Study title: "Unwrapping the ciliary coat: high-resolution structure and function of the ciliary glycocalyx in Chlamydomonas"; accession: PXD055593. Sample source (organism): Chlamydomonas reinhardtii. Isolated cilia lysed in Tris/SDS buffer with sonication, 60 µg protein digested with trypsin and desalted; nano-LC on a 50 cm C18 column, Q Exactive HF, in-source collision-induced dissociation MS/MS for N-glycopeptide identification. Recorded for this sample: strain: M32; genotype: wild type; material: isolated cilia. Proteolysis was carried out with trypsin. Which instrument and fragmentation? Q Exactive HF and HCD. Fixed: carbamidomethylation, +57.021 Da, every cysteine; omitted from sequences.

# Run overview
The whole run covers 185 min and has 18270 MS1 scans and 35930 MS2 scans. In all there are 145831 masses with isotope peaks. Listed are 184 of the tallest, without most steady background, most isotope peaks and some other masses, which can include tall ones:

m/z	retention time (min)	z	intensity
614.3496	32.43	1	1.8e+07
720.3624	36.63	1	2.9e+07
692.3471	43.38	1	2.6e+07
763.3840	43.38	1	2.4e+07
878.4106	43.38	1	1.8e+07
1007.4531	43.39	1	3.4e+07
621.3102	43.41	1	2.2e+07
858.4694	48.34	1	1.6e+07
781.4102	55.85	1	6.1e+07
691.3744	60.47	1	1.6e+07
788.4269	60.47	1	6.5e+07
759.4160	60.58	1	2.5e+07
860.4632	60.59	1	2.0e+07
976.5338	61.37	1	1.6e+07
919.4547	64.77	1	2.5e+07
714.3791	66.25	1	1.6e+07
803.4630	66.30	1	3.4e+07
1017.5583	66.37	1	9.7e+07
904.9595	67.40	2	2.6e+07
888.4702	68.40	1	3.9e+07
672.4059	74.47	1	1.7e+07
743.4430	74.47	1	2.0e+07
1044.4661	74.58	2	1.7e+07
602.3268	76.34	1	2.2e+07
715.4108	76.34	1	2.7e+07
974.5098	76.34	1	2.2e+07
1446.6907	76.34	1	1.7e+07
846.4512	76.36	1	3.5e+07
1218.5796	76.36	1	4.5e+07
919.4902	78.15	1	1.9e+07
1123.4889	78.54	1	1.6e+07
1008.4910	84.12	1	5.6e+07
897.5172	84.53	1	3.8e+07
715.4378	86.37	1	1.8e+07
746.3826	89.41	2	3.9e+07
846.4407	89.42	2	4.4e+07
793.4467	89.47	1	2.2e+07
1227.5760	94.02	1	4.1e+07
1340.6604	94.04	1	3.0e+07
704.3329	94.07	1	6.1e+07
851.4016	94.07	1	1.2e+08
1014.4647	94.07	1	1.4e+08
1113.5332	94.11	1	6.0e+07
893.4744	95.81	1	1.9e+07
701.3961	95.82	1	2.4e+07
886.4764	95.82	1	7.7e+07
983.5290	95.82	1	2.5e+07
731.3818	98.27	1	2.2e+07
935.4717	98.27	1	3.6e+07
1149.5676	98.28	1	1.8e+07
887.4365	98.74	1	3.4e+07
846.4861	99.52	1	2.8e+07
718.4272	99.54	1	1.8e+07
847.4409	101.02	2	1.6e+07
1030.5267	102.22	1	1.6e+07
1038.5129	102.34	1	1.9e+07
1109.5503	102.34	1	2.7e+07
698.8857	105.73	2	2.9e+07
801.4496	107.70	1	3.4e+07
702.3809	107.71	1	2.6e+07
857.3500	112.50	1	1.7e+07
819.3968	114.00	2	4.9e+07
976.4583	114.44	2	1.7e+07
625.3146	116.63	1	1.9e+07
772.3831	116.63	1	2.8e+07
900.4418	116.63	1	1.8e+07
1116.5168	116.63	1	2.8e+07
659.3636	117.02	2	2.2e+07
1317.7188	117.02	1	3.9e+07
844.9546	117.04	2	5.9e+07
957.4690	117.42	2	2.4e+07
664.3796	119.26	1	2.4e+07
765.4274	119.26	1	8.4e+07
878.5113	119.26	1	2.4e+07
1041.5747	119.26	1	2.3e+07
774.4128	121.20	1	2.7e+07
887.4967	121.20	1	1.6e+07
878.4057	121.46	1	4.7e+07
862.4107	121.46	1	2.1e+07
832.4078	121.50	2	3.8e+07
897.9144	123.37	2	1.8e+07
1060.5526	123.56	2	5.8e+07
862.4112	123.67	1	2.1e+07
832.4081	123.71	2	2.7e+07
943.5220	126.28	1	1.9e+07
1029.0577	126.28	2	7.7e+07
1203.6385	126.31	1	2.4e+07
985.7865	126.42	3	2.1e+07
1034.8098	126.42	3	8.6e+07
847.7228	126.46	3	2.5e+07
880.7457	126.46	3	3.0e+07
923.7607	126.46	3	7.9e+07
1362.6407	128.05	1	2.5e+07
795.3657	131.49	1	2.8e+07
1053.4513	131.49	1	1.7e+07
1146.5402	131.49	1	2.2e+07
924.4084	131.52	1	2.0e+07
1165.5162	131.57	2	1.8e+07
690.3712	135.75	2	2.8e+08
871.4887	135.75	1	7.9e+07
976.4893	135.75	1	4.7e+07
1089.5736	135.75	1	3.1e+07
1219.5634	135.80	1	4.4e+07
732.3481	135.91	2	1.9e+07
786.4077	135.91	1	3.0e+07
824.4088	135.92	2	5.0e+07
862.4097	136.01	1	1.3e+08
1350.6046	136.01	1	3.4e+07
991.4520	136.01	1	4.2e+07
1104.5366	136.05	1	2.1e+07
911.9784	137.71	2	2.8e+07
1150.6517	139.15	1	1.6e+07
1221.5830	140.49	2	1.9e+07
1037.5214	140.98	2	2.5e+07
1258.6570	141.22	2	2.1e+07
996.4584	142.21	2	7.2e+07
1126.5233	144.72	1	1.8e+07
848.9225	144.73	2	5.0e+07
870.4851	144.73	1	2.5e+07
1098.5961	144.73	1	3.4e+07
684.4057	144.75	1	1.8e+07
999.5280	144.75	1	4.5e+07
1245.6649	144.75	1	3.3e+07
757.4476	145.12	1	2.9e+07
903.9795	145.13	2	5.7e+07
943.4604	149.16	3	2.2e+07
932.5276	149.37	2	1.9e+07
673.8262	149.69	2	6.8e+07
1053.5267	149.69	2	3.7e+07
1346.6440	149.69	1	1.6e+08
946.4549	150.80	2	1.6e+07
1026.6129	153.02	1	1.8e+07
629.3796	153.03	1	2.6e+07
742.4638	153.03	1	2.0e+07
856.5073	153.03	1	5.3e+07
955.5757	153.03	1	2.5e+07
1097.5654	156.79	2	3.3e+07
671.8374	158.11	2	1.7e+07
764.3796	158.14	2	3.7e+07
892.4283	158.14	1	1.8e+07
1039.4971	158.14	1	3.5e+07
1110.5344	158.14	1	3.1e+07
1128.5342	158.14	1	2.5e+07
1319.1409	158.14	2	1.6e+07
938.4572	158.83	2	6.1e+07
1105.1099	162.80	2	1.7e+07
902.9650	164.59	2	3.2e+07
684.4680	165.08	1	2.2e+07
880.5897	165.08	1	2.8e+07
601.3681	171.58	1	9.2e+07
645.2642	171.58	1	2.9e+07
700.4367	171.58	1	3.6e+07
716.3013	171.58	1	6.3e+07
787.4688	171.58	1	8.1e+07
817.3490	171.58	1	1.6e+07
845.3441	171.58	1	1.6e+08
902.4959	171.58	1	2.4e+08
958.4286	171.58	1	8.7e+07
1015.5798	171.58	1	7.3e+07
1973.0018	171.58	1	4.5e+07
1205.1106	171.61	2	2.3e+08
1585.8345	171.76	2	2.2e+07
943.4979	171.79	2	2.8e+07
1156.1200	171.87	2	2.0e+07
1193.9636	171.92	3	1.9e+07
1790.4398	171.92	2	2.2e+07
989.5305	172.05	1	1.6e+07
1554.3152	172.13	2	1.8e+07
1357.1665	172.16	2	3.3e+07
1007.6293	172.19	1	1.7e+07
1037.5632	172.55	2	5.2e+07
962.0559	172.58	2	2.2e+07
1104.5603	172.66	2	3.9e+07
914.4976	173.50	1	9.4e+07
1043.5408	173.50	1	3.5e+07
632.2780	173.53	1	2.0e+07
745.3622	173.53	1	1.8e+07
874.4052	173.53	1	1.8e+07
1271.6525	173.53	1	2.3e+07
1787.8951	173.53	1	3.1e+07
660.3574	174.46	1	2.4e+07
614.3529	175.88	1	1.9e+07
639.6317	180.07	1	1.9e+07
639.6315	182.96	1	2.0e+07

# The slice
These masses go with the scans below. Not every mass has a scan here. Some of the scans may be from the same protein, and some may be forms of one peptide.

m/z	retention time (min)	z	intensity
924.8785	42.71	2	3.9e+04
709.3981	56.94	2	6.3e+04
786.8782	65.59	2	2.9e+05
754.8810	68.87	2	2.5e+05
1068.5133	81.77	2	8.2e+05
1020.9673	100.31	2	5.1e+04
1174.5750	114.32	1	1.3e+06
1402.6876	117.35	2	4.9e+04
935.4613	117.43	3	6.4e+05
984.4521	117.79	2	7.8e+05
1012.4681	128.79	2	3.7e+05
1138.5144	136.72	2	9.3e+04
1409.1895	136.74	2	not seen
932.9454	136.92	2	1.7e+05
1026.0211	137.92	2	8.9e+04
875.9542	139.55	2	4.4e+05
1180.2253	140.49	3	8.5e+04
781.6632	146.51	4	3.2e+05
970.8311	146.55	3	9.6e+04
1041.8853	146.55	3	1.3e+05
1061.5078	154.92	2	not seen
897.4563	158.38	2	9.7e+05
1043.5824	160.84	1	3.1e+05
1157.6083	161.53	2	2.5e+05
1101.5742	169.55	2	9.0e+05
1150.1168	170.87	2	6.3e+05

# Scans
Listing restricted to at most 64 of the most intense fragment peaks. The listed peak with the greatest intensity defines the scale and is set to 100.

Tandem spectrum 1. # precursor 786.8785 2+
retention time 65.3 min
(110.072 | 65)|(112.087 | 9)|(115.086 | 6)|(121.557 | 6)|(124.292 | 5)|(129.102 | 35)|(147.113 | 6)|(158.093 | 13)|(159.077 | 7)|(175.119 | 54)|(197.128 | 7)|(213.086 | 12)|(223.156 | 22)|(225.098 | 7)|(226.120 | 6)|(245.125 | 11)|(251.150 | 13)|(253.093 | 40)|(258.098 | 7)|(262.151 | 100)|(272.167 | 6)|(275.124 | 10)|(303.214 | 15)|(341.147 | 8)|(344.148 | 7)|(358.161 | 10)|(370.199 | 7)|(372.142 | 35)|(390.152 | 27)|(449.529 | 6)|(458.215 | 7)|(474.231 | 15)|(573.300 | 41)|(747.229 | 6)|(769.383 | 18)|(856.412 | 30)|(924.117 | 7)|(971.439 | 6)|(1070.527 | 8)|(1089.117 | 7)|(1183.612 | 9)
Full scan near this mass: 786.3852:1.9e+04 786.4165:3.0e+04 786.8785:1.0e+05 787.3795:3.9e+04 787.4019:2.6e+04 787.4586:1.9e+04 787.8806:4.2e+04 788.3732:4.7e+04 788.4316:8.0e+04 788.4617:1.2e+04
Peak identities:
mz,ion
175.119,y1
262.151,y2
474.231,y4
573.300,y5
856.412,y8
971.439,y9
253.093,b2
390.152,b3
158.093,y1-NH3
245.125,y2-NH3
372.142,b3-H2O
225.098,a2
197.128,int VP
213.086,int PD
223.156,int HI-CO
251.150,int HI
275.124,int HH
110.072,immonium H
112.087,immonium R-NH3
Ranked matches:
1) DHHIVDAPDVPDSR (secure)
Source protein: Uncharacterized protein (CHLRE_08g375050v5, A8IZF3)

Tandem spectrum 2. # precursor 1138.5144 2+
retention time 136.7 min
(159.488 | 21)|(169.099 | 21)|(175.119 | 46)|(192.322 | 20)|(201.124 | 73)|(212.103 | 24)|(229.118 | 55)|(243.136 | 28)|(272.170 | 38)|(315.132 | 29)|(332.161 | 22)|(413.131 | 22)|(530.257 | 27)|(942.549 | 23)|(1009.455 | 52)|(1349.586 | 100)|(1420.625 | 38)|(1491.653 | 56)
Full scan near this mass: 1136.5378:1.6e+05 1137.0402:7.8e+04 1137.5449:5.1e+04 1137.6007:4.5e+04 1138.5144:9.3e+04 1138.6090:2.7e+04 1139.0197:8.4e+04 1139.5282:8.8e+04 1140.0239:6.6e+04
Peak identities:
mz,ion
175.119,y1
530.257,y4
1009.455,y8
1349.586,y11
1420.625,y12
1491.653,y13
229.118,b2
201.124,a2
243.136,int LE
315.132,int DAQ
Ranked matches:
1) DLEDAQLAAPQDSTYQHMSR (probable)
Source protein: Flagellar associated protein (CHLRE_09g397993v5, A0A2K3DES5)

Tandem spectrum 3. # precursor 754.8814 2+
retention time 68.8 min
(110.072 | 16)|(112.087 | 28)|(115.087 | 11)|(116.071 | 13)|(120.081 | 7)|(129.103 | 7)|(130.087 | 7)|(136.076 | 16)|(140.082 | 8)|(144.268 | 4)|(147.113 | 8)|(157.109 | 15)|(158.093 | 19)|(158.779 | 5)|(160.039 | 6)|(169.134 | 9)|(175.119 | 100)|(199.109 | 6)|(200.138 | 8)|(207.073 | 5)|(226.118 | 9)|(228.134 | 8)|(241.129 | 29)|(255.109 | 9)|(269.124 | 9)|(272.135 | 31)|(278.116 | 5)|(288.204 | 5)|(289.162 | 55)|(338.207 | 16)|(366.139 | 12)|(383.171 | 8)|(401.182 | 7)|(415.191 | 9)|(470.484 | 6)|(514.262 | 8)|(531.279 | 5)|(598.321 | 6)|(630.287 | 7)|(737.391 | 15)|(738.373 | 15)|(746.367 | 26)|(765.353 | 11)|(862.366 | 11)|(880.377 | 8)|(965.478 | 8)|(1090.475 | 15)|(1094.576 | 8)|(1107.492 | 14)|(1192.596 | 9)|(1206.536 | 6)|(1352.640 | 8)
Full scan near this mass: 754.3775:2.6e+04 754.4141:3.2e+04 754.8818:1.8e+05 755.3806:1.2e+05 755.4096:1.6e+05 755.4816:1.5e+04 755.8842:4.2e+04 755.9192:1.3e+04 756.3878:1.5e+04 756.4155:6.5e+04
Peak identities:
mz,ion
175.119,y1
289.162,y2
1094.576,y9
1352.640,y11
415.191,b3
630.287,b5
880.377,b7
1107.492,b9
157.109,y1-H2O
158.093,y1-NH3
272.135,y2-NH3
269.124,b2-NH3
862.366,b7-H2O
1090.475,b9-NH3
746.367,prec-NH3 2+
200.138,int LN-CO
228.134,int LN
112.087,immonium R-NH3
136.076,immonium Y
Ranked matches:
1) REENTYSLNINR (secure)
Source protein: Intraflagellar transport protein 144 (IFT144, A9XPA7)

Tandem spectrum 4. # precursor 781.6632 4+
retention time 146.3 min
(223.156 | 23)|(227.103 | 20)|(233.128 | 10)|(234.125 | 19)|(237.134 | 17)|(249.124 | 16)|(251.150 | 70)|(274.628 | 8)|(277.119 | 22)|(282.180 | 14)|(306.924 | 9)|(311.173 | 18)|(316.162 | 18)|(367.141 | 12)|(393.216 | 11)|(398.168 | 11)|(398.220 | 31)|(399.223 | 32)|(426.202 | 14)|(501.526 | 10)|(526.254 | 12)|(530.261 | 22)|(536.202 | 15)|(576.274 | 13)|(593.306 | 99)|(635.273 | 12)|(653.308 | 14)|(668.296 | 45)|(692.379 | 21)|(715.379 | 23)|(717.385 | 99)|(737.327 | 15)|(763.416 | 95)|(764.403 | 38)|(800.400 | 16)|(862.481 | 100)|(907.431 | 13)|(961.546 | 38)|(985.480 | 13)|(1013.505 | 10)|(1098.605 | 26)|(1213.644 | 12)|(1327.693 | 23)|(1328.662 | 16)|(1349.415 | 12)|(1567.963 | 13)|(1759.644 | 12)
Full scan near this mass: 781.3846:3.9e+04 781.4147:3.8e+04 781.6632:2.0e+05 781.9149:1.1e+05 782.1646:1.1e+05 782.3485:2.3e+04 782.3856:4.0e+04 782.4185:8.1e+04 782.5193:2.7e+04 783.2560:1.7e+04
Peak identities:
mz,ion
593.306,y5
692.379,y6
763.416,y7
862.481,y8
961.546,y9
1098.605,y10
1213.644,y11
1327.693,y12
800.400,b14 2+
316.162,y3-NH3
576.274,y5-NH3
311.173,int NPV
398.220,int HLF
426.202,int PVND
Ranked matches:
1) LVFEDDKGALHLFNPVNDHVVAVPYTGR via the M+1 peak (uncertain)
2) LVFEDDKGALHLFNPVN[Deamidated]DHVVAVPYTGR (outside chance)
Either deamidation, or the instrument picked a heavier isotope.
Source protein: Intraflagellar transport protein 144 (IFT144, A9XPA7)

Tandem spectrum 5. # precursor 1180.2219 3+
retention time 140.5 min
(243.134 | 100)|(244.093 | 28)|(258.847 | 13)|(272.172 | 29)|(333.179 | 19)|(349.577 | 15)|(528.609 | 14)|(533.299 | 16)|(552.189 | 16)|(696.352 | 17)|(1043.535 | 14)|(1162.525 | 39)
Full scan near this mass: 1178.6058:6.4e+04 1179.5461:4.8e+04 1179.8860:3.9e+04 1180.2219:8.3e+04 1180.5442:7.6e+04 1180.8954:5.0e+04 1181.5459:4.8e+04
Peak identities:
mz,ion
333.179,y3
533.299,y5
696.352,y6
243.134,b2
244.093,int EN
Ranked matches:
1) IELENEPAFCGLGPSHAAVGM[Oxidation]NNQAAFYSLGEK via the M+1 peak (outside chance)
2) IELEN[Deamidated]EPAFCGLGPSHAAVGM[Oxidation]NNQAAFYSLGEK (outside chance)
3) IELENEPAFCGLGPSHAAVGM[Oxidation]NN[Deamidated]QAAFYSLGEK (outside chance)
4) IELENEPAFCGLGPSHAAVGM[Oxidation]N[Deamidated]NQAAFYSLGEK (outside chance)
Either deamidation, or the instrument picked a heavier isotope.
Source protein: Intraflagellar transport protein 144 (IFT144, A9XPA7), if the peptide is right

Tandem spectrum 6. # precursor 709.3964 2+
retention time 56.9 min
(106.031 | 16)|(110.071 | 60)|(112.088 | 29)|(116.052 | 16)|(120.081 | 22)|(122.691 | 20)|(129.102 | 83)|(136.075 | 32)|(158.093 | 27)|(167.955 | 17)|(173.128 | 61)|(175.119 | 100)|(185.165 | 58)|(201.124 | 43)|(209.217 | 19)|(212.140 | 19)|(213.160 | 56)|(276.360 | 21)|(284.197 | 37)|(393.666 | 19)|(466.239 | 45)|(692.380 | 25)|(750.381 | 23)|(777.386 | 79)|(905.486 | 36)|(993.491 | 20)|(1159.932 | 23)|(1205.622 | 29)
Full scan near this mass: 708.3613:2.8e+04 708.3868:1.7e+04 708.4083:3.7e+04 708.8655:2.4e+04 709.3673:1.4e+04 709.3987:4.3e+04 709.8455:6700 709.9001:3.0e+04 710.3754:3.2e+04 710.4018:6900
Peak identities:
mz,ion
175.119,y1
466.239,y3
777.386,y6
905.486,y7
1205.622,y11
213.160,b2
284.197,b3
158.093,y1-NH3
185.165,a2
112.088,immonium R-NH3
136.075,immonium Y
Ranked matches:
1) IVAASAKPVDYQR (secure)
Source protein: Intraflagellar transport protein 144 (IFT144, A9XPA7)

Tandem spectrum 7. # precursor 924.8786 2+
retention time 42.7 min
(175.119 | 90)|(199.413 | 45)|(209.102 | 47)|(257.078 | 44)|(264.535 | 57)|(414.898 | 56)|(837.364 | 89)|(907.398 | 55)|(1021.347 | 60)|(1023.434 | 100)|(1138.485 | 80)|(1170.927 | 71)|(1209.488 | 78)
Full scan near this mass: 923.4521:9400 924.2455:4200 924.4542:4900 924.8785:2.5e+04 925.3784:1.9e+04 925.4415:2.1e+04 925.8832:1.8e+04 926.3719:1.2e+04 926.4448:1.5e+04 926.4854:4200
Peak identities:
mz,ion
175.119,y1
837.364,y8
1023.434,y10
1209.488,y12
209.102,int AH
Ranked matches:
1) [Acetyl]-MNGSAHADADENASSSSR (uncertain)
Source protein: Phosphodiesterase (CHLRE_13g603000v5, A0A2K3D180), if the peptide is right

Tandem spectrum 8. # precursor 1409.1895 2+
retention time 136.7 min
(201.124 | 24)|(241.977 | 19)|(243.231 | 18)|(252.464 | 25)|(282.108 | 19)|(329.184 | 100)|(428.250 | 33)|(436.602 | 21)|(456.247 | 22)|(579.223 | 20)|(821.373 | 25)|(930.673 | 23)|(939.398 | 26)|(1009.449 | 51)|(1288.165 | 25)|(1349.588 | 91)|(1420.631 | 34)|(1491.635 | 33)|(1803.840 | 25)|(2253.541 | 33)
Peak identities:
mz,ion
821.373,y6
1009.449,y8
1349.588,y11
1420.631,y12
1803.840,y16
201.124,b2
329.184,b3
428.250,b4
456.247,int QVLD
Ranked matches:
1) SLQVLDLEDAQLAAPQDSTYQHMSR via the M+1 peak (probable)
Source protein: Flagellar associated protein (CHLRE_09g397993v5, A0A2K3DES5)

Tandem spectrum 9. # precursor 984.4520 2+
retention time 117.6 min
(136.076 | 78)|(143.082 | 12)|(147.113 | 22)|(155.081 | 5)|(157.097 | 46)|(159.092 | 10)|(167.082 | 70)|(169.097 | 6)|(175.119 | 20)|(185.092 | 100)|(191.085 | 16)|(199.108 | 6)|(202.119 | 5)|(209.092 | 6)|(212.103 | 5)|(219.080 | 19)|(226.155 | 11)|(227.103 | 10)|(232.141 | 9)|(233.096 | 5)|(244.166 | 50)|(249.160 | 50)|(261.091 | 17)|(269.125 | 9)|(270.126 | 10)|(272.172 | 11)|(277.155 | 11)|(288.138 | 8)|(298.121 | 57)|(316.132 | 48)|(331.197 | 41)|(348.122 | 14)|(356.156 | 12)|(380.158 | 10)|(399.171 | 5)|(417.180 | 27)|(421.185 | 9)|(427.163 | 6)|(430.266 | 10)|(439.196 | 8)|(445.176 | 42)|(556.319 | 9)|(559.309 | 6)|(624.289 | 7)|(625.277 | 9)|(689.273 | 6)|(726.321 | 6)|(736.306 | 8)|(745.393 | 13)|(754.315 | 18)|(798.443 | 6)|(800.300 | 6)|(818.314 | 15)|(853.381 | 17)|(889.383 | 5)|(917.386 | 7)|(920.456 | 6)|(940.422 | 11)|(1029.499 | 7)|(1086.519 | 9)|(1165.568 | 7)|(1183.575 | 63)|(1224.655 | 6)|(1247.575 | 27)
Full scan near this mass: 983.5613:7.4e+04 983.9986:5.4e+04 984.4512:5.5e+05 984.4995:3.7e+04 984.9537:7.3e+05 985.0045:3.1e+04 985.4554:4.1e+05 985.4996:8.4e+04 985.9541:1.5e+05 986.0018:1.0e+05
Peak identities:
mz,ion
147.113,y1
244.166,y2
331.197,y3
430.266,y4
559.309,y5
745.393,y6
1247.575,y12
624.289,y12 2+
277.155,b2
226.155,y2-H2O
1029.499,y10-CH4SO
1086.519,y11-CH4SO
1183.575,y12-CH4SO
249.160,a2
212.103,int PGG
269.125,int PGGG
298.121,int PSM-H2O
316.132,int PSM
348.122,int SME
356.156,int PGGGS
445.176,int PSME
136.076,immonium Y
159.092,immonium W
Ranked matches:
1) YLPSMEPGGGSM[Oxidation]WEVSPK (probable)
Source protein: Uncharacterized protein (CHLRE_08g375050v5, A8IZF3)

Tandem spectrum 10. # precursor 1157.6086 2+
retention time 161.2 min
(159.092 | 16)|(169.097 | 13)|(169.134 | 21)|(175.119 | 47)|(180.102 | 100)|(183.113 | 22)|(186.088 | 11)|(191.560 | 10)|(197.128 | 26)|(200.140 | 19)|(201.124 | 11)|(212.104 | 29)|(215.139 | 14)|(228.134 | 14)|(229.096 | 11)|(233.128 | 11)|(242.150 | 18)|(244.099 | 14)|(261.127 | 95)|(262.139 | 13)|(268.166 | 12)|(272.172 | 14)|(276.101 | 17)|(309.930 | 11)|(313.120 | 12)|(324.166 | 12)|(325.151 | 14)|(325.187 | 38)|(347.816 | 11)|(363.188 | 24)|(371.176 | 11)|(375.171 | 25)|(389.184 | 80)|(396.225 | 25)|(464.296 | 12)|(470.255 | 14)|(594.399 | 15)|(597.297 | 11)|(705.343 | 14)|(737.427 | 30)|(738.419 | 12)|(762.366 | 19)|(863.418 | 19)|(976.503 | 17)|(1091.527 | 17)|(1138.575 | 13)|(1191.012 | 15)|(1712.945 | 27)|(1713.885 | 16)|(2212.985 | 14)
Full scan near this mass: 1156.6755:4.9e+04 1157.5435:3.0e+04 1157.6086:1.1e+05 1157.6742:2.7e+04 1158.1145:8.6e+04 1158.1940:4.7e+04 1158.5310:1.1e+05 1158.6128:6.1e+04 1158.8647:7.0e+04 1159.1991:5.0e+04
Peak identities:
mz,ion
262.139,y2
363.188,y3
705.343,y6
762.366,y7
863.418,y8
976.503,y9
1091.527,y10
261.127,b2
389.184,b3
197.128,b2-CH4SO
325.187,b3-CH4SO
371.176,b3-H2O
233.128,a2
268.166,int PGL
375.171,int M[Oxidation]QV
396.225,int PGLQ
Ranked matches:
1) LM[Oxidation]QVNPGLQLLDLTGNEVTDK (probable)
Source protein: Flagellar associated protein (CHLRE_09g397993v5, A0A2K3DES5)

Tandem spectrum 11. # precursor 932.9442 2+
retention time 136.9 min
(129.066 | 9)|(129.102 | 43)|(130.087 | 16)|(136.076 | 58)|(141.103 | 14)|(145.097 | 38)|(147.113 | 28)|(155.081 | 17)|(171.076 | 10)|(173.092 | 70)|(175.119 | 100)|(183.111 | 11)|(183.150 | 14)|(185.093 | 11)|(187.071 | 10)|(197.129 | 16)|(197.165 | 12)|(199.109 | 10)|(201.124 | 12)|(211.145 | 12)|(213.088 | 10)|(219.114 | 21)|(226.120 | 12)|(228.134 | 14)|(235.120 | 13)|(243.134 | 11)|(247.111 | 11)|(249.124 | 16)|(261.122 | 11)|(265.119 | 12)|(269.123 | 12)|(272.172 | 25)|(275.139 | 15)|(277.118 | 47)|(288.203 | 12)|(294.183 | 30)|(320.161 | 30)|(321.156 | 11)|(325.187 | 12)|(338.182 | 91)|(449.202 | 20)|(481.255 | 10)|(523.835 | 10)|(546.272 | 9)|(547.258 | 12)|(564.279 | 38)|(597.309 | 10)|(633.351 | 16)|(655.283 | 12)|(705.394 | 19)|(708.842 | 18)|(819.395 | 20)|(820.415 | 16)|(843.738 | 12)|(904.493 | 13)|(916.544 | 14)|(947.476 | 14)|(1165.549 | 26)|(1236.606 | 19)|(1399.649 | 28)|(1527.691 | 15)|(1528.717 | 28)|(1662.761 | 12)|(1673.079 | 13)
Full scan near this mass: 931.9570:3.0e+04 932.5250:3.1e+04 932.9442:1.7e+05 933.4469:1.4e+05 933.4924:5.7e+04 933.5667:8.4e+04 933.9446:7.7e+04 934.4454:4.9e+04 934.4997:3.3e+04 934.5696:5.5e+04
Peak identities:
mz,ion
175.119,y1
338.182,y2
564.279,y4
708.842,y11 2+
173.092,b2
320.161,b3
449.202,b4
1527.691,b13
321.156,y2-NH3
546.272,y4-H2O
947.476,y7-NH3
1165.549,y9-NH3
1399.649,y11-NH3
155.081,b2-H2O
145.097,a2
219.114,int AF
249.124,int FE-CO
277.118,int FE
136.076,immonium Y
Ranked matches:
1) TAFEYASMLMRPEYR (probable)
Source protein: Intraflagellar transport protein 144 (IFT144, A9XPA7)

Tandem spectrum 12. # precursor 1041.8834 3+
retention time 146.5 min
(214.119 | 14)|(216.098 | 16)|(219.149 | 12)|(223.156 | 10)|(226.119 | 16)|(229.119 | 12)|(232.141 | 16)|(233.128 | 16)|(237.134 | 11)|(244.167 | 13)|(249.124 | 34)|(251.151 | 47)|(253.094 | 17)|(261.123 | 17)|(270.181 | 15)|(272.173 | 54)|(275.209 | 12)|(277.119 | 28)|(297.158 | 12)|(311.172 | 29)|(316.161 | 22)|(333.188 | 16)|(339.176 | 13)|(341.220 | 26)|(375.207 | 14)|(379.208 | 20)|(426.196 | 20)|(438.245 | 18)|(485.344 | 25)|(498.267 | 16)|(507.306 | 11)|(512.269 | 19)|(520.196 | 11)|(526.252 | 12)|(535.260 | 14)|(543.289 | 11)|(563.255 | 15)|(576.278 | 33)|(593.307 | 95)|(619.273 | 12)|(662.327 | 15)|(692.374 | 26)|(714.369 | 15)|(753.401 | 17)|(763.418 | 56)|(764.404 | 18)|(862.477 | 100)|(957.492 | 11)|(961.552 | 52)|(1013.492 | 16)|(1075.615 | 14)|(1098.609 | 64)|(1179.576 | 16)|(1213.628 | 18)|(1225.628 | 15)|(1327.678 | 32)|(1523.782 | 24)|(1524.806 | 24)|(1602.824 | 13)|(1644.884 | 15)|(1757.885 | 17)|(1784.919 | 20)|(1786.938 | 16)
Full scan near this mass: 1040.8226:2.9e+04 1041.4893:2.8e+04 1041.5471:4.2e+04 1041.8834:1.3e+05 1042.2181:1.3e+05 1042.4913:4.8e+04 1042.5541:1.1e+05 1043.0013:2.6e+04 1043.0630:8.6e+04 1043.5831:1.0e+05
Peak identities:
mz,ion
232.141,y2
333.188,y3
593.307,y5
297.158,y5 2+
692.374,y6
763.418,y7
862.477,y8
961.552,y9
1098.609,y10
1213.628,y11
1327.678,y12
1523.782,y14
1784.919,y16
1225.628,b11
316.161,y3-NH3
576.278,y5-NH3
753.401,y14-H2O 2+
214.119,int VN
223.156,int LH-CO
233.128,int PY-CO
237.134,int HV
249.124,int FE-CO
251.151,int LH
253.094,int DH
261.123,int PY
270.181,int VVA
277.119,int FE
311.172,int NPV
375.207,int LFN
379.208,int GALH
563.255,int PVNDH
662.327,int PVNDHV
Ranked matches:
1) LVFEDDKGALHLFNPVNDHVVAVPYTGR via the M+1 peak (probable)
Source protein: Intraflagellar transport protein 144 (IFT144, A9XPA7)

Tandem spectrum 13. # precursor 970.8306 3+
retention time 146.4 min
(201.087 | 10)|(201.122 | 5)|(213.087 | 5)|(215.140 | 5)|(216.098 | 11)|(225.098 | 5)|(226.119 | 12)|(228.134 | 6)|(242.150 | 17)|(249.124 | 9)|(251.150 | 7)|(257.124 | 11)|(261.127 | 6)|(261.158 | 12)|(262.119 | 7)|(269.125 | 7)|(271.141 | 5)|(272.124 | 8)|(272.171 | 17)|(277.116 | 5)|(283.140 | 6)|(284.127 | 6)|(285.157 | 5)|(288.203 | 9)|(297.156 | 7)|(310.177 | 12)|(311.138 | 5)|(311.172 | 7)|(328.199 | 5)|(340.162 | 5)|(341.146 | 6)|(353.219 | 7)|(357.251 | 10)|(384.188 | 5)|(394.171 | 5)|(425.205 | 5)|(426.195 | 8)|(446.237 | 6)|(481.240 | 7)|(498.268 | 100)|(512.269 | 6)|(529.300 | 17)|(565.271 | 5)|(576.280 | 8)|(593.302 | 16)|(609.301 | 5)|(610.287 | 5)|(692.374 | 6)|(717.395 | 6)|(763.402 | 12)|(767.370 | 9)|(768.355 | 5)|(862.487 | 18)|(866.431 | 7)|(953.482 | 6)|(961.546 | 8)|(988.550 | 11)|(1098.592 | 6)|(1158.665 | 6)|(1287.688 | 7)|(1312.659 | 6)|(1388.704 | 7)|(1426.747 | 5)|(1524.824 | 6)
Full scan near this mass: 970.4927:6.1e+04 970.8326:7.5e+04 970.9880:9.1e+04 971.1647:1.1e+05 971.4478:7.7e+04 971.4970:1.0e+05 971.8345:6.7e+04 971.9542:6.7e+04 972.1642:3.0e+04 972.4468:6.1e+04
Peak identities:
mz,ion
593.302,y5
297.156,y5 2+
692.374,y6
763.402,y7
862.487,y8
961.546,y9
1098.592,y10
1426.747,y13
277.116,b2
576.280,y5-NH3
249.124,a2
Ranked matches:
1) FEDDKGALHLFNPVNDHVVAVPYTGR (probable)
Source protein: Intraflagellar transport protein 144 (IFT144, A9XPA7)

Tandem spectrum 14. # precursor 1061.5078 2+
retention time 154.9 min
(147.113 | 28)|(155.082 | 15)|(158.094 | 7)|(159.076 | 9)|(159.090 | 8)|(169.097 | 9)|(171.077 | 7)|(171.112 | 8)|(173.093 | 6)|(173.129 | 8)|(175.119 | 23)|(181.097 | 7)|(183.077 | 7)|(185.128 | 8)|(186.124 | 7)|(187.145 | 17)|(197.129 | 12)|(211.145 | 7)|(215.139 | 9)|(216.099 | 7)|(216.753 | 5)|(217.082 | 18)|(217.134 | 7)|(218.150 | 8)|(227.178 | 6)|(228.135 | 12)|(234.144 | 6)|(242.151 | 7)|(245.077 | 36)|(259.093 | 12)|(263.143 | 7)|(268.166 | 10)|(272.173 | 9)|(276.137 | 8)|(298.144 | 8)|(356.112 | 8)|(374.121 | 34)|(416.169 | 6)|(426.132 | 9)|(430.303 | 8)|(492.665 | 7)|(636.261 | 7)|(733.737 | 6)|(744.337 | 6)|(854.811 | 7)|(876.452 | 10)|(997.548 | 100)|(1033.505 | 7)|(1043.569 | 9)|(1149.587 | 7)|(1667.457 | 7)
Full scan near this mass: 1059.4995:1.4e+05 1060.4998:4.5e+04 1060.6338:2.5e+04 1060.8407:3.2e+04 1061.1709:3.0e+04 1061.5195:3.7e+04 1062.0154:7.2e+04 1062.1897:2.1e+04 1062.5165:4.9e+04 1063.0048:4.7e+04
Peak identities:
mz,ion
147.113,y1
218.150,y2
430.303,y4
245.077,b2
374.121,b3
636.261,b5
356.112,b3-H2O
217.082,a2
159.090,immonium W
Ranked matches:
1) DEEYVQLGDEEWAQIVAK (probable)
Source protein: Uncharacterized protein (CHLRE_17g706600v5, A0A2K3CPA4)

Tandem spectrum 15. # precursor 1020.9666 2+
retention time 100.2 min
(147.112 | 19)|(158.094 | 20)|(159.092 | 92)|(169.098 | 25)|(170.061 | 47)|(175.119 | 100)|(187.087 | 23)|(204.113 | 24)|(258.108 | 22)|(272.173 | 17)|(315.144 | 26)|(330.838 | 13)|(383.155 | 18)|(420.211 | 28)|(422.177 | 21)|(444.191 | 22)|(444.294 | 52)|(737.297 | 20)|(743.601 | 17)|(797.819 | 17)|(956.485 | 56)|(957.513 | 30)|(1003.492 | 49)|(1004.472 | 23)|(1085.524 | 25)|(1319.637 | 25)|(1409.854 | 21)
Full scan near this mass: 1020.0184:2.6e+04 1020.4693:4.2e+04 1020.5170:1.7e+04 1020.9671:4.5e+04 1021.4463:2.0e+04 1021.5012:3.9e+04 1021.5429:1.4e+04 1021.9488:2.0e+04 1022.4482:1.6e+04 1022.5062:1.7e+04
Peak identities:
mz,ion
175.119,y1
444.294,y4
315.144,b2
444.191,b3
158.094,y1-NH3
956.485,y10-CH4SO
1085.524,y11-CH4SO
159.092,immonium W
Ranked matches:
1) WQEAAAAYEAAGDM[Oxidation]DAVVR via the M+1 peak (uncertain)
Source protein: Intraflagellar transport protein 144 (IFT144, A9XPA7), if the peptide is right

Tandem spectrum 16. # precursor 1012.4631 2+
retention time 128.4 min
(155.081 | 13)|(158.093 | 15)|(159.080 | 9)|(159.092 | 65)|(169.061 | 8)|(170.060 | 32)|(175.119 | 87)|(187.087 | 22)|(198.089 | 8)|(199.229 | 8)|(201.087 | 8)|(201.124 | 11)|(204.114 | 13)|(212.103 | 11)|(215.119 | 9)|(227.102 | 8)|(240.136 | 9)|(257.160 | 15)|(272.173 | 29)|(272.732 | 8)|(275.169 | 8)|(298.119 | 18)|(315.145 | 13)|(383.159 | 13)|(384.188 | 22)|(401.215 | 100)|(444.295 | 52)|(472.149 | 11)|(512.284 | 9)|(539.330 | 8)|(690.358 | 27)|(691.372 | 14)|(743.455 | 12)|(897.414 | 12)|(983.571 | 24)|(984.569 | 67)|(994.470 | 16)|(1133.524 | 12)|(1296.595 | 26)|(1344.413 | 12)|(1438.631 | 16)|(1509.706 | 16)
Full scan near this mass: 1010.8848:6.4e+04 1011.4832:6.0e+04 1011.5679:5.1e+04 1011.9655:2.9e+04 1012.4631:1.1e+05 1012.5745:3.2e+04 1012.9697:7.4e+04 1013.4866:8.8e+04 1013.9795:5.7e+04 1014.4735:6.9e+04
Peak identities:
mz,ion
175.119,y1
444.295,y4
690.358,y6
1133.524,y11
1296.595,y12
1509.706,y15
315.145,b2
158.093,y1-NH3
257.160,y2-NH3
298.119,b2-NH3
159.092,immonium W
Ranked matches:
1) WQEAAAAYEAAGDMDAVVR (probable)
Source protein: Intraflagellar transport protein 144 (IFT144, A9XPA7)

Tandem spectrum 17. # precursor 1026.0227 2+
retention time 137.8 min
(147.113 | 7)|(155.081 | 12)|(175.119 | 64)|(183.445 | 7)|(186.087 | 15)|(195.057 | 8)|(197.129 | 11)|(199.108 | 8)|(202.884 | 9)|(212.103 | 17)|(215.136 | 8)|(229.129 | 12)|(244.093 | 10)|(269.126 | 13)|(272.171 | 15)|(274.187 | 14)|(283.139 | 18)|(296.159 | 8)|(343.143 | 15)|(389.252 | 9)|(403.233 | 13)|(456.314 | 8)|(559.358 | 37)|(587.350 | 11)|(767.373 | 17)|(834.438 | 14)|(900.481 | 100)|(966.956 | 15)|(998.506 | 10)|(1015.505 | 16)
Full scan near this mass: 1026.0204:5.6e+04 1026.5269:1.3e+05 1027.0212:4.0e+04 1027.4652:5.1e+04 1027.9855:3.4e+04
Peak identities:
mz,ion
175.119,y1
389.252,y3
559.358,y5
900.481,y8
1015.505,y9
186.087,b3
155.081,int GP
212.103,int PGG
343.143,int PGGM
Ranked matches:
1) GGAAAGPPGGMLVDPEDGILTR (probable)
Source protein: Kinesin motor domain-containing protein (CHLRE_10g424300v5, A0A2K3D9E0)

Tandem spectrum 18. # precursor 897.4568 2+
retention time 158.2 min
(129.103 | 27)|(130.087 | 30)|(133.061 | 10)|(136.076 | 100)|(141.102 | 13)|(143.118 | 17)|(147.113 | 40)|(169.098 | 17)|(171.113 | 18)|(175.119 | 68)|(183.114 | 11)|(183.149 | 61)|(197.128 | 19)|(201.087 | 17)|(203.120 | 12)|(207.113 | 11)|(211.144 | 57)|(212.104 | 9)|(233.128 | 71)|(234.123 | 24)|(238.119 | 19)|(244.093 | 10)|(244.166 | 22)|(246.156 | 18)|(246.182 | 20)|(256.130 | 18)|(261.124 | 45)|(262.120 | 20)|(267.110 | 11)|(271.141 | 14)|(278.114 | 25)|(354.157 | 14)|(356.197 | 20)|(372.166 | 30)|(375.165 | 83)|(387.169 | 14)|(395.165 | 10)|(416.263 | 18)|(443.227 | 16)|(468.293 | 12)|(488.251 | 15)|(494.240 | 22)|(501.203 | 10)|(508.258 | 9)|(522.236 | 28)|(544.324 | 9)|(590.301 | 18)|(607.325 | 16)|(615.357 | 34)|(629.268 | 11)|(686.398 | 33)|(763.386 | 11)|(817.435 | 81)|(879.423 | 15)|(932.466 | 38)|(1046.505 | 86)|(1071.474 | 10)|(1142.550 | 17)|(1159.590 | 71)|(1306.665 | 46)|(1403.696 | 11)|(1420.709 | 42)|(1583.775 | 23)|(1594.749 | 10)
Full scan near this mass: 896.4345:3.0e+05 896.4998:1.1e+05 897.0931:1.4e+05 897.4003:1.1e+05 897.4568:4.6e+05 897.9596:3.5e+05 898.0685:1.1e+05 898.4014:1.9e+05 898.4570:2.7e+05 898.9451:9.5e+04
Peak identities:
mz,ion
175.119,y1
246.156,y2
416.263,y4
544.324,y5
615.357,y6
686.398,y7
817.435,y8
932.466,y9
1046.505,y10
1159.590,y11
1306.665,y12
1420.709,y13
1583.775,y14
211.144,b2
488.251,b4
1142.550,y11-NH3
1403.696,y13-NH3
356.197,b3-H2O
183.149,a2
143.118,int AV-CO
171.113,int AV
233.128,int PY-CO
234.123,int NF-CO
261.124,int PY
262.120,int NF
271.141,int AAQ
278.114,int YN
375.165,int PYN
522.236,int PYNF
136.076,immonium Y
Ranked matches:
1) LPYNFLNDMAAQAVAR (secure)
Source protein: Flagellar associated protein (CHLRE_09g397993v5, A0A2K3DES5)

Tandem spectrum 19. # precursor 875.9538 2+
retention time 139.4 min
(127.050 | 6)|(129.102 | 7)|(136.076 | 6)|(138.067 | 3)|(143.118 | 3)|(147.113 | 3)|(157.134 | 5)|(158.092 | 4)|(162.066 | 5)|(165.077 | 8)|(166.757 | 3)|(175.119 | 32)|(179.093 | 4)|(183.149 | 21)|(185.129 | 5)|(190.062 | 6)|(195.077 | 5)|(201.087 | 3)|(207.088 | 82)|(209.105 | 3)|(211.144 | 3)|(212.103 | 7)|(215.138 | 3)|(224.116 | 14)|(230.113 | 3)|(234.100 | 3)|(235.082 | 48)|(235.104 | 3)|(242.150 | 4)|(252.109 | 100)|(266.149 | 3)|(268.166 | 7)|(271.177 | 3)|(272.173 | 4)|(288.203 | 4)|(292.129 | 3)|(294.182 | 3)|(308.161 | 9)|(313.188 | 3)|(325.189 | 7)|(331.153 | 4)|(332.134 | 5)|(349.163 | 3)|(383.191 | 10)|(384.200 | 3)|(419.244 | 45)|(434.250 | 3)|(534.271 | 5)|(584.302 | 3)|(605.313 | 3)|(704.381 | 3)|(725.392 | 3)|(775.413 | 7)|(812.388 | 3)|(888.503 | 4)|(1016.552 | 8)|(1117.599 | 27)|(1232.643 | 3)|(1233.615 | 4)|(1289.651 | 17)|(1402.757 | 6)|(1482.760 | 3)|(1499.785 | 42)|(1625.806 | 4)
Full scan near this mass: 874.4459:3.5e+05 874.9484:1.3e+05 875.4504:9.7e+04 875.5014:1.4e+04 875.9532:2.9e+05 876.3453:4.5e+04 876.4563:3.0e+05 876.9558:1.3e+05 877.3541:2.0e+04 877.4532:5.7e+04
Peak identities:
mz,ion
175.119,y1
288.203,y2
419.244,y3
534.271,y4
605.313,y5
704.381,y6
775.413,y7
888.503,y8
1016.552,y10
1117.599,y11
1232.643,y12
1289.651,y13
1402.757,y14
1499.785,y15
252.109,b2
349.163,b3
158.092,y1-NH3
271.177,y2-NH3
1482.760,y15-NH3
234.100,b2-H2O
235.082,b2-NH3
331.153,b3-H2O
332.134,b3-NH3
224.116,a2
157.134,int AL-CO
183.149,int PI-CO
185.129,int AL
211.144,int PI
212.103,int NP
230.113,int TGA
242.150,int GAL
268.166,int PIG
313.188,int GALA
325.189,int NPI
383.191,int PIGD
Ranked matches:
1) HNPIGDTGALAVADMLR (secure)
Source protein: Flagellar associated protein (CHLRE_09g397993v5, A0A2K3DES5)

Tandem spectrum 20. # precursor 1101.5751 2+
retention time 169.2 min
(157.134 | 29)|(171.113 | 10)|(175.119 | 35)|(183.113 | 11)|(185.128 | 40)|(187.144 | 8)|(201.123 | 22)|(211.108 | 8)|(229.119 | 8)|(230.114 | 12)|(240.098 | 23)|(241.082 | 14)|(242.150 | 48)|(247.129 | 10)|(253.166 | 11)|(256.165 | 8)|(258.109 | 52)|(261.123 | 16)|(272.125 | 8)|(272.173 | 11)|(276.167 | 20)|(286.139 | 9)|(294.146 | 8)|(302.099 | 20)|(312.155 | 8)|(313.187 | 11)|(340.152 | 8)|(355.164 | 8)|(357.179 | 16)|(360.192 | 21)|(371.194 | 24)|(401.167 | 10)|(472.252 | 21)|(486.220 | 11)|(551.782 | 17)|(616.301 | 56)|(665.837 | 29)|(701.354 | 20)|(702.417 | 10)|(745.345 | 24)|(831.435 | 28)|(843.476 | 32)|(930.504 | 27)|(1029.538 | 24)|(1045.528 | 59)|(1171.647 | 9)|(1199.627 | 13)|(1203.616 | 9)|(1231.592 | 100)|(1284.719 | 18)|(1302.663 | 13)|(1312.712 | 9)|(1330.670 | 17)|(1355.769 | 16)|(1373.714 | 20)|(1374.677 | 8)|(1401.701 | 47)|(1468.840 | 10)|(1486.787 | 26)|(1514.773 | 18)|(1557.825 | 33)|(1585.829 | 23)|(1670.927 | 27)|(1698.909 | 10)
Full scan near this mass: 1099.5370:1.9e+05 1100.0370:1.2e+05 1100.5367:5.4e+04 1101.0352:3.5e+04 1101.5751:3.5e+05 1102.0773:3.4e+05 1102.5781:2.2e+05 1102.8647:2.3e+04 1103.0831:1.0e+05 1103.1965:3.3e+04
Peak identities:
mz,ion
247.129,y2
472.252,b4
831.435,b7
930.504,b8
1045.528,b9
551.782,b10 2+
1231.592,b11
616.301,b11 2+
1330.670,b12
665.837,b12 2+
1401.701,b13
701.354,b13 2+
1514.773,b14
1585.829,b15
1698.909,b16
229.119,y2-H2O
486.220,y4-H2O
1302.663,a12
1373.714,a13
1486.787,a14
1557.825,a15
256.165,int ALA
272.125,int VDG
286.139,int GEV
302.099,int DGE
313.187,int ALQ
357.179,int QEV
360.192,int PYV
371.194,int LQE
401.167,int VDGE
Ranked matches:
1) SDLRPYVVDGEVALALQEVE (secure)
Source protein: Flagellar associated protein (CHLRE_09g397993v5, A0A2K3DES5)

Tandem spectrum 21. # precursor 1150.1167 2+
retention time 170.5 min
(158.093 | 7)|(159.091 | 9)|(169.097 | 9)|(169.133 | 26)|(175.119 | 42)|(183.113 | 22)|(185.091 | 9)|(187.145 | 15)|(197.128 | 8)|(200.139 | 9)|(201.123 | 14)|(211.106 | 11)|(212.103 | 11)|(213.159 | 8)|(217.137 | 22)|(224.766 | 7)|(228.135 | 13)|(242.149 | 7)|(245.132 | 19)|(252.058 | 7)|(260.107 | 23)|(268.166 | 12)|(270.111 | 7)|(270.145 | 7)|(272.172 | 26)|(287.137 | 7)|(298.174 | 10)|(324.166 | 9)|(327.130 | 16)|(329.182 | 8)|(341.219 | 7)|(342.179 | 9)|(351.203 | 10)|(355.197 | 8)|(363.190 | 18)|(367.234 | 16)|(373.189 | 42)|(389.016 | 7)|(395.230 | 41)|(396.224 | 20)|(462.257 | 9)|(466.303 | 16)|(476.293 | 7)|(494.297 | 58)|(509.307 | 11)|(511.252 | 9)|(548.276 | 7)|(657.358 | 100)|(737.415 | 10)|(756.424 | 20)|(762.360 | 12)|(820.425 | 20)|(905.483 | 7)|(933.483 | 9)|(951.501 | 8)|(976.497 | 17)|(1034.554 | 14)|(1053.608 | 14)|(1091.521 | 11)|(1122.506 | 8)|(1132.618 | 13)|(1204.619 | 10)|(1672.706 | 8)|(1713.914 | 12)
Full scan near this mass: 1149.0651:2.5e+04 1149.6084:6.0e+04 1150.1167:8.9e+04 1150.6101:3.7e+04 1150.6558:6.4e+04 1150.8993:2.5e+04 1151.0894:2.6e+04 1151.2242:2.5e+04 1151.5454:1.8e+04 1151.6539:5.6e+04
Peak identities:
mz,ion
363.190,y3
462.257,y4
762.360,y7
976.497,y9
1091.521,y10
1204.619,y11
245.132,b2
373.189,b3
905.483,y17-NH3 2+
217.137,a2
Ranked matches:
1) LMQVNPGLQLLDLTGNEVTDK via the M+1 peak (favoured)
2) LMQVNPGLQ[Deamidated]LLDLTGNEVTDK (outside chance)
3) LMQVN[Deamidated]PGLQLLDLTGNEVTDK (outside chance)
Either deamidation, or the instrument picked a heavier isotope.
Source protein: Flagellar associated protein (CHLRE_09g397993v5, A0A2K3DES5)

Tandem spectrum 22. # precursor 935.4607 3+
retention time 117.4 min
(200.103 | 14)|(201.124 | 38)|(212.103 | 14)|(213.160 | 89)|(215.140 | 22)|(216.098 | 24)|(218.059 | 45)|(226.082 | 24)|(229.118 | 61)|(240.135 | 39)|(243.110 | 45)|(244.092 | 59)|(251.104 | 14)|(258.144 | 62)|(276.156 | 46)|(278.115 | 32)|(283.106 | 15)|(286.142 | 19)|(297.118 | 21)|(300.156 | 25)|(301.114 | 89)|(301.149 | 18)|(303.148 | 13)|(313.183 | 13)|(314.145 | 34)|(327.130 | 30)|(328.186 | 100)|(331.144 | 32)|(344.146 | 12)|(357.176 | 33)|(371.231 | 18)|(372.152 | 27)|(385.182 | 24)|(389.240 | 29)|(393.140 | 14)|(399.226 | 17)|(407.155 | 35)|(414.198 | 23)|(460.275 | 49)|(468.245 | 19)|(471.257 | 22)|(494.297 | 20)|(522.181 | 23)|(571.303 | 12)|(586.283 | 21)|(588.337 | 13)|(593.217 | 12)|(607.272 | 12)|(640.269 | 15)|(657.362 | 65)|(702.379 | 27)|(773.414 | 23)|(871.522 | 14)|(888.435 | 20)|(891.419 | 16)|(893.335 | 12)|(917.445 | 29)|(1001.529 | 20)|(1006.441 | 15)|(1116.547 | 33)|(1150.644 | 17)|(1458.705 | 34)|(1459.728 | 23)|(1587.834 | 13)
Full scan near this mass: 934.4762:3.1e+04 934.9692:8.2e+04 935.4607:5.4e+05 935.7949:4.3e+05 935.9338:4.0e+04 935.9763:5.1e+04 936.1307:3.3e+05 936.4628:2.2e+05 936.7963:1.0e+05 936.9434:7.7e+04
Peak identities:
mz,ion
276.156,y2
389.240,y3
460.275,y4
588.337,y5
702.379,y6
773.414,y7
888.435,y8
1001.529,y9
1116.547,y10
1458.705,y14
213.160,b2
328.186,b3
399.226,b4
258.144,y2-H2O
371.231,y3-H2O
571.303,y5-NH3
244.092,int GDA
286.142,int DAV
300.156,int LDA
301.114,int DAN
301.149,int KGD
314.145,int ANQ
344.146,int DLD
357.176,int NEI
372.152,int DANA
385.182,int ANQA
393.140,int DYN
407.155,int YNE
414.198,int LDAN
522.181,int DYNE
Ranked matches:
1) VLDANADYNEIKGDAVDLDANQAIEK (secure)
Source protein: Intraflagellar transport protein 144 (IFT144, A9XPA7)

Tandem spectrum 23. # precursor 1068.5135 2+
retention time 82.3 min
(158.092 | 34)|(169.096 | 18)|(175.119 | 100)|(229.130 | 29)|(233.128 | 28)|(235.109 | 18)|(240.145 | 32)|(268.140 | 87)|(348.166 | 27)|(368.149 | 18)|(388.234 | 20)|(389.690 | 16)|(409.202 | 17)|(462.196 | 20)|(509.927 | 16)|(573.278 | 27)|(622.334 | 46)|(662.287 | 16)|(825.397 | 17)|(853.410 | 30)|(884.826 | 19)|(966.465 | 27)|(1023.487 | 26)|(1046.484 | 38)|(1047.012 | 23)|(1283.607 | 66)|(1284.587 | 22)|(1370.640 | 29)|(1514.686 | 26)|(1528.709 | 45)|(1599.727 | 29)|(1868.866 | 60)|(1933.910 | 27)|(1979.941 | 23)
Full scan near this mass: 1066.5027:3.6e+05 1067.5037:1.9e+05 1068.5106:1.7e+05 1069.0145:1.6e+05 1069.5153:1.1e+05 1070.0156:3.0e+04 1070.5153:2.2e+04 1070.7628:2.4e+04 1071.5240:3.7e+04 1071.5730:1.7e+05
Peak identities:
mz,ion
175.119,y1
388.234,y4
622.334,y6
966.465,y10
1023.487,y11
1283.607,y13
1370.640,y14
1528.709,y16
1599.727,y17
1868.866,y20
268.140,b2
853.410,b9
1514.686,b16
158.092,y1-NH3
229.130,y2-NH3
348.166,b3-NH3
240.145,a2
169.096,int PA
235.109,int AY
462.196,int PYGGS
Ranked matches:
1) [Gln->pyro-Glu]-QRPATAGTSPYGGSAEAYAAAR (probable)
Source protein: Uncharacterized protein (CHLRE_08g375050v5, A8IZF3)

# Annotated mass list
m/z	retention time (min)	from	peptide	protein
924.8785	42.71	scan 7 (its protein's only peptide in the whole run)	[Acetyl]-MNGSAHADADENASSSSR (uncertain)	Phosphodiesterase (A0A2K3D180), if the peptide is right (rests on one peptide)
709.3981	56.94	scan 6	IVAASAKPVDYQR	IFT144
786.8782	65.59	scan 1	DHHIVDAPDVPDSR	Uncharacterized protein (A8IZF3)
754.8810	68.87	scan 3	REENTYSLNINR	IFT144
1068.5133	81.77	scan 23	[Gln->pyro-Glu]-QRPATAGTSPYGGSAEAYAAAR	Uncharacterized protein (A8IZF3)
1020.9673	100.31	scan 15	WQEAAAAYEAAGDM[Oxidation]DAVVR via the M+1 peak (uncertain)	IFT144, if the peptide is right
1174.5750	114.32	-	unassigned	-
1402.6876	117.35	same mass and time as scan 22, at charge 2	VLDANADYNEIKGDAVDLDANQAIEK	IFT144
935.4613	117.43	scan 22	VLDANADYNEIKGDAVDLDANQAIEK	IFT144
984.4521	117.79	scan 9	YLPSMEPGGGSM[Oxidation]WEVSPK	Uncharacterized protein (A8IZF3)
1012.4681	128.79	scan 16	WQEAAAAYEAAGDMDAVVR	IFT144
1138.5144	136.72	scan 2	DLEDAQLAAPQDSTYQHMSR	Flagellar associated protein (A0A2K3DES5)
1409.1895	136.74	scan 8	SLQVLDLEDAQLAAPQDSTYQHMSR via the M+1 peak	Flagellar associated protein (A0A2K3DES5)
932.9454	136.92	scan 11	TAFEYASMLMRPEYR	IFT144
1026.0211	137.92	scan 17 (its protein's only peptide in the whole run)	GGAAAGPPGGMLVDPEDGILTR	Kinesin motor domain-containing protein (A0A2K3D9E0) (rests on one peptide)
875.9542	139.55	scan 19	HNPIGDTGALAVADMLR	Flagellar associated protein (A0A2K3DES5)
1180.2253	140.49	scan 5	IELENEPAFCGLGPSHAAVGM[Oxidation]NNQAAFYSLGEK via the M+1 peak (only a guess)	IFT144, if the peptide is right
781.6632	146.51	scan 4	LVFEDDKGALHLFNPVNDHVVAVPYTGR via the M+1 peak (uncertain)	IFT144
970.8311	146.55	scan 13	FEDDKGALHLFNPVNDHVVAVPYTGR	IFT144
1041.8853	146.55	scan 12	LVFEDDKGALHLFNPVNDHVVAVPYTGR via the M+1 peak	IFT144
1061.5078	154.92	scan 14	DEEYVQLGDEEWAQIVAK	Uncharacterized protein (A0A2K3CPA4)
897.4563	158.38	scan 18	LPYNFLNDMAAQAVAR	Flagellar associated protein (A0A2K3DES5)
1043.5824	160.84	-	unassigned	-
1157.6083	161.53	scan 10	LM[Oxidation]QVNPGLQLLDLTGNEVTDK	Flagellar associated protein (A0A2K3DES5)
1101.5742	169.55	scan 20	SDLRPYVVDGEVALALQEVE	Flagellar associated protein (A0A2K3DES5)
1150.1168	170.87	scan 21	LMQVNPGLQLLDLTGNEVTDK via the M+1 peak (uncertain)	Flagellar associated protein (A0A2K3DES5)

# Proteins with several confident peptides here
- Scans 1, 9 and 23: 3 peptides of Uncharacterized protein (CHLRE_08g375050v5, A8IZF3). These scans cover residues 110-123, 162-179 and 207-228 of its 287 residues.
- Scans 2, 8, 10, 18, 19, 20 and 21: 6 peptides of Flagellar associated protein (CHLRE_09g397993v5, A0A2K3DES5). These scans cover residues 21-57, 80-96, 131-155 and 316-335 of its 335 residues.
- Scans 3, 4, 6, 11, 12, 13, 16 and 22: 7 peptides of Intraflagellar transport protein 144 (IFT144, A9XPA7). These scans cover residues 209-220, 312-337, 542-569, 929-947, 1017-1029 and 1222-1236 of its 1367 residues. Scans 5 and 15 may belong here too.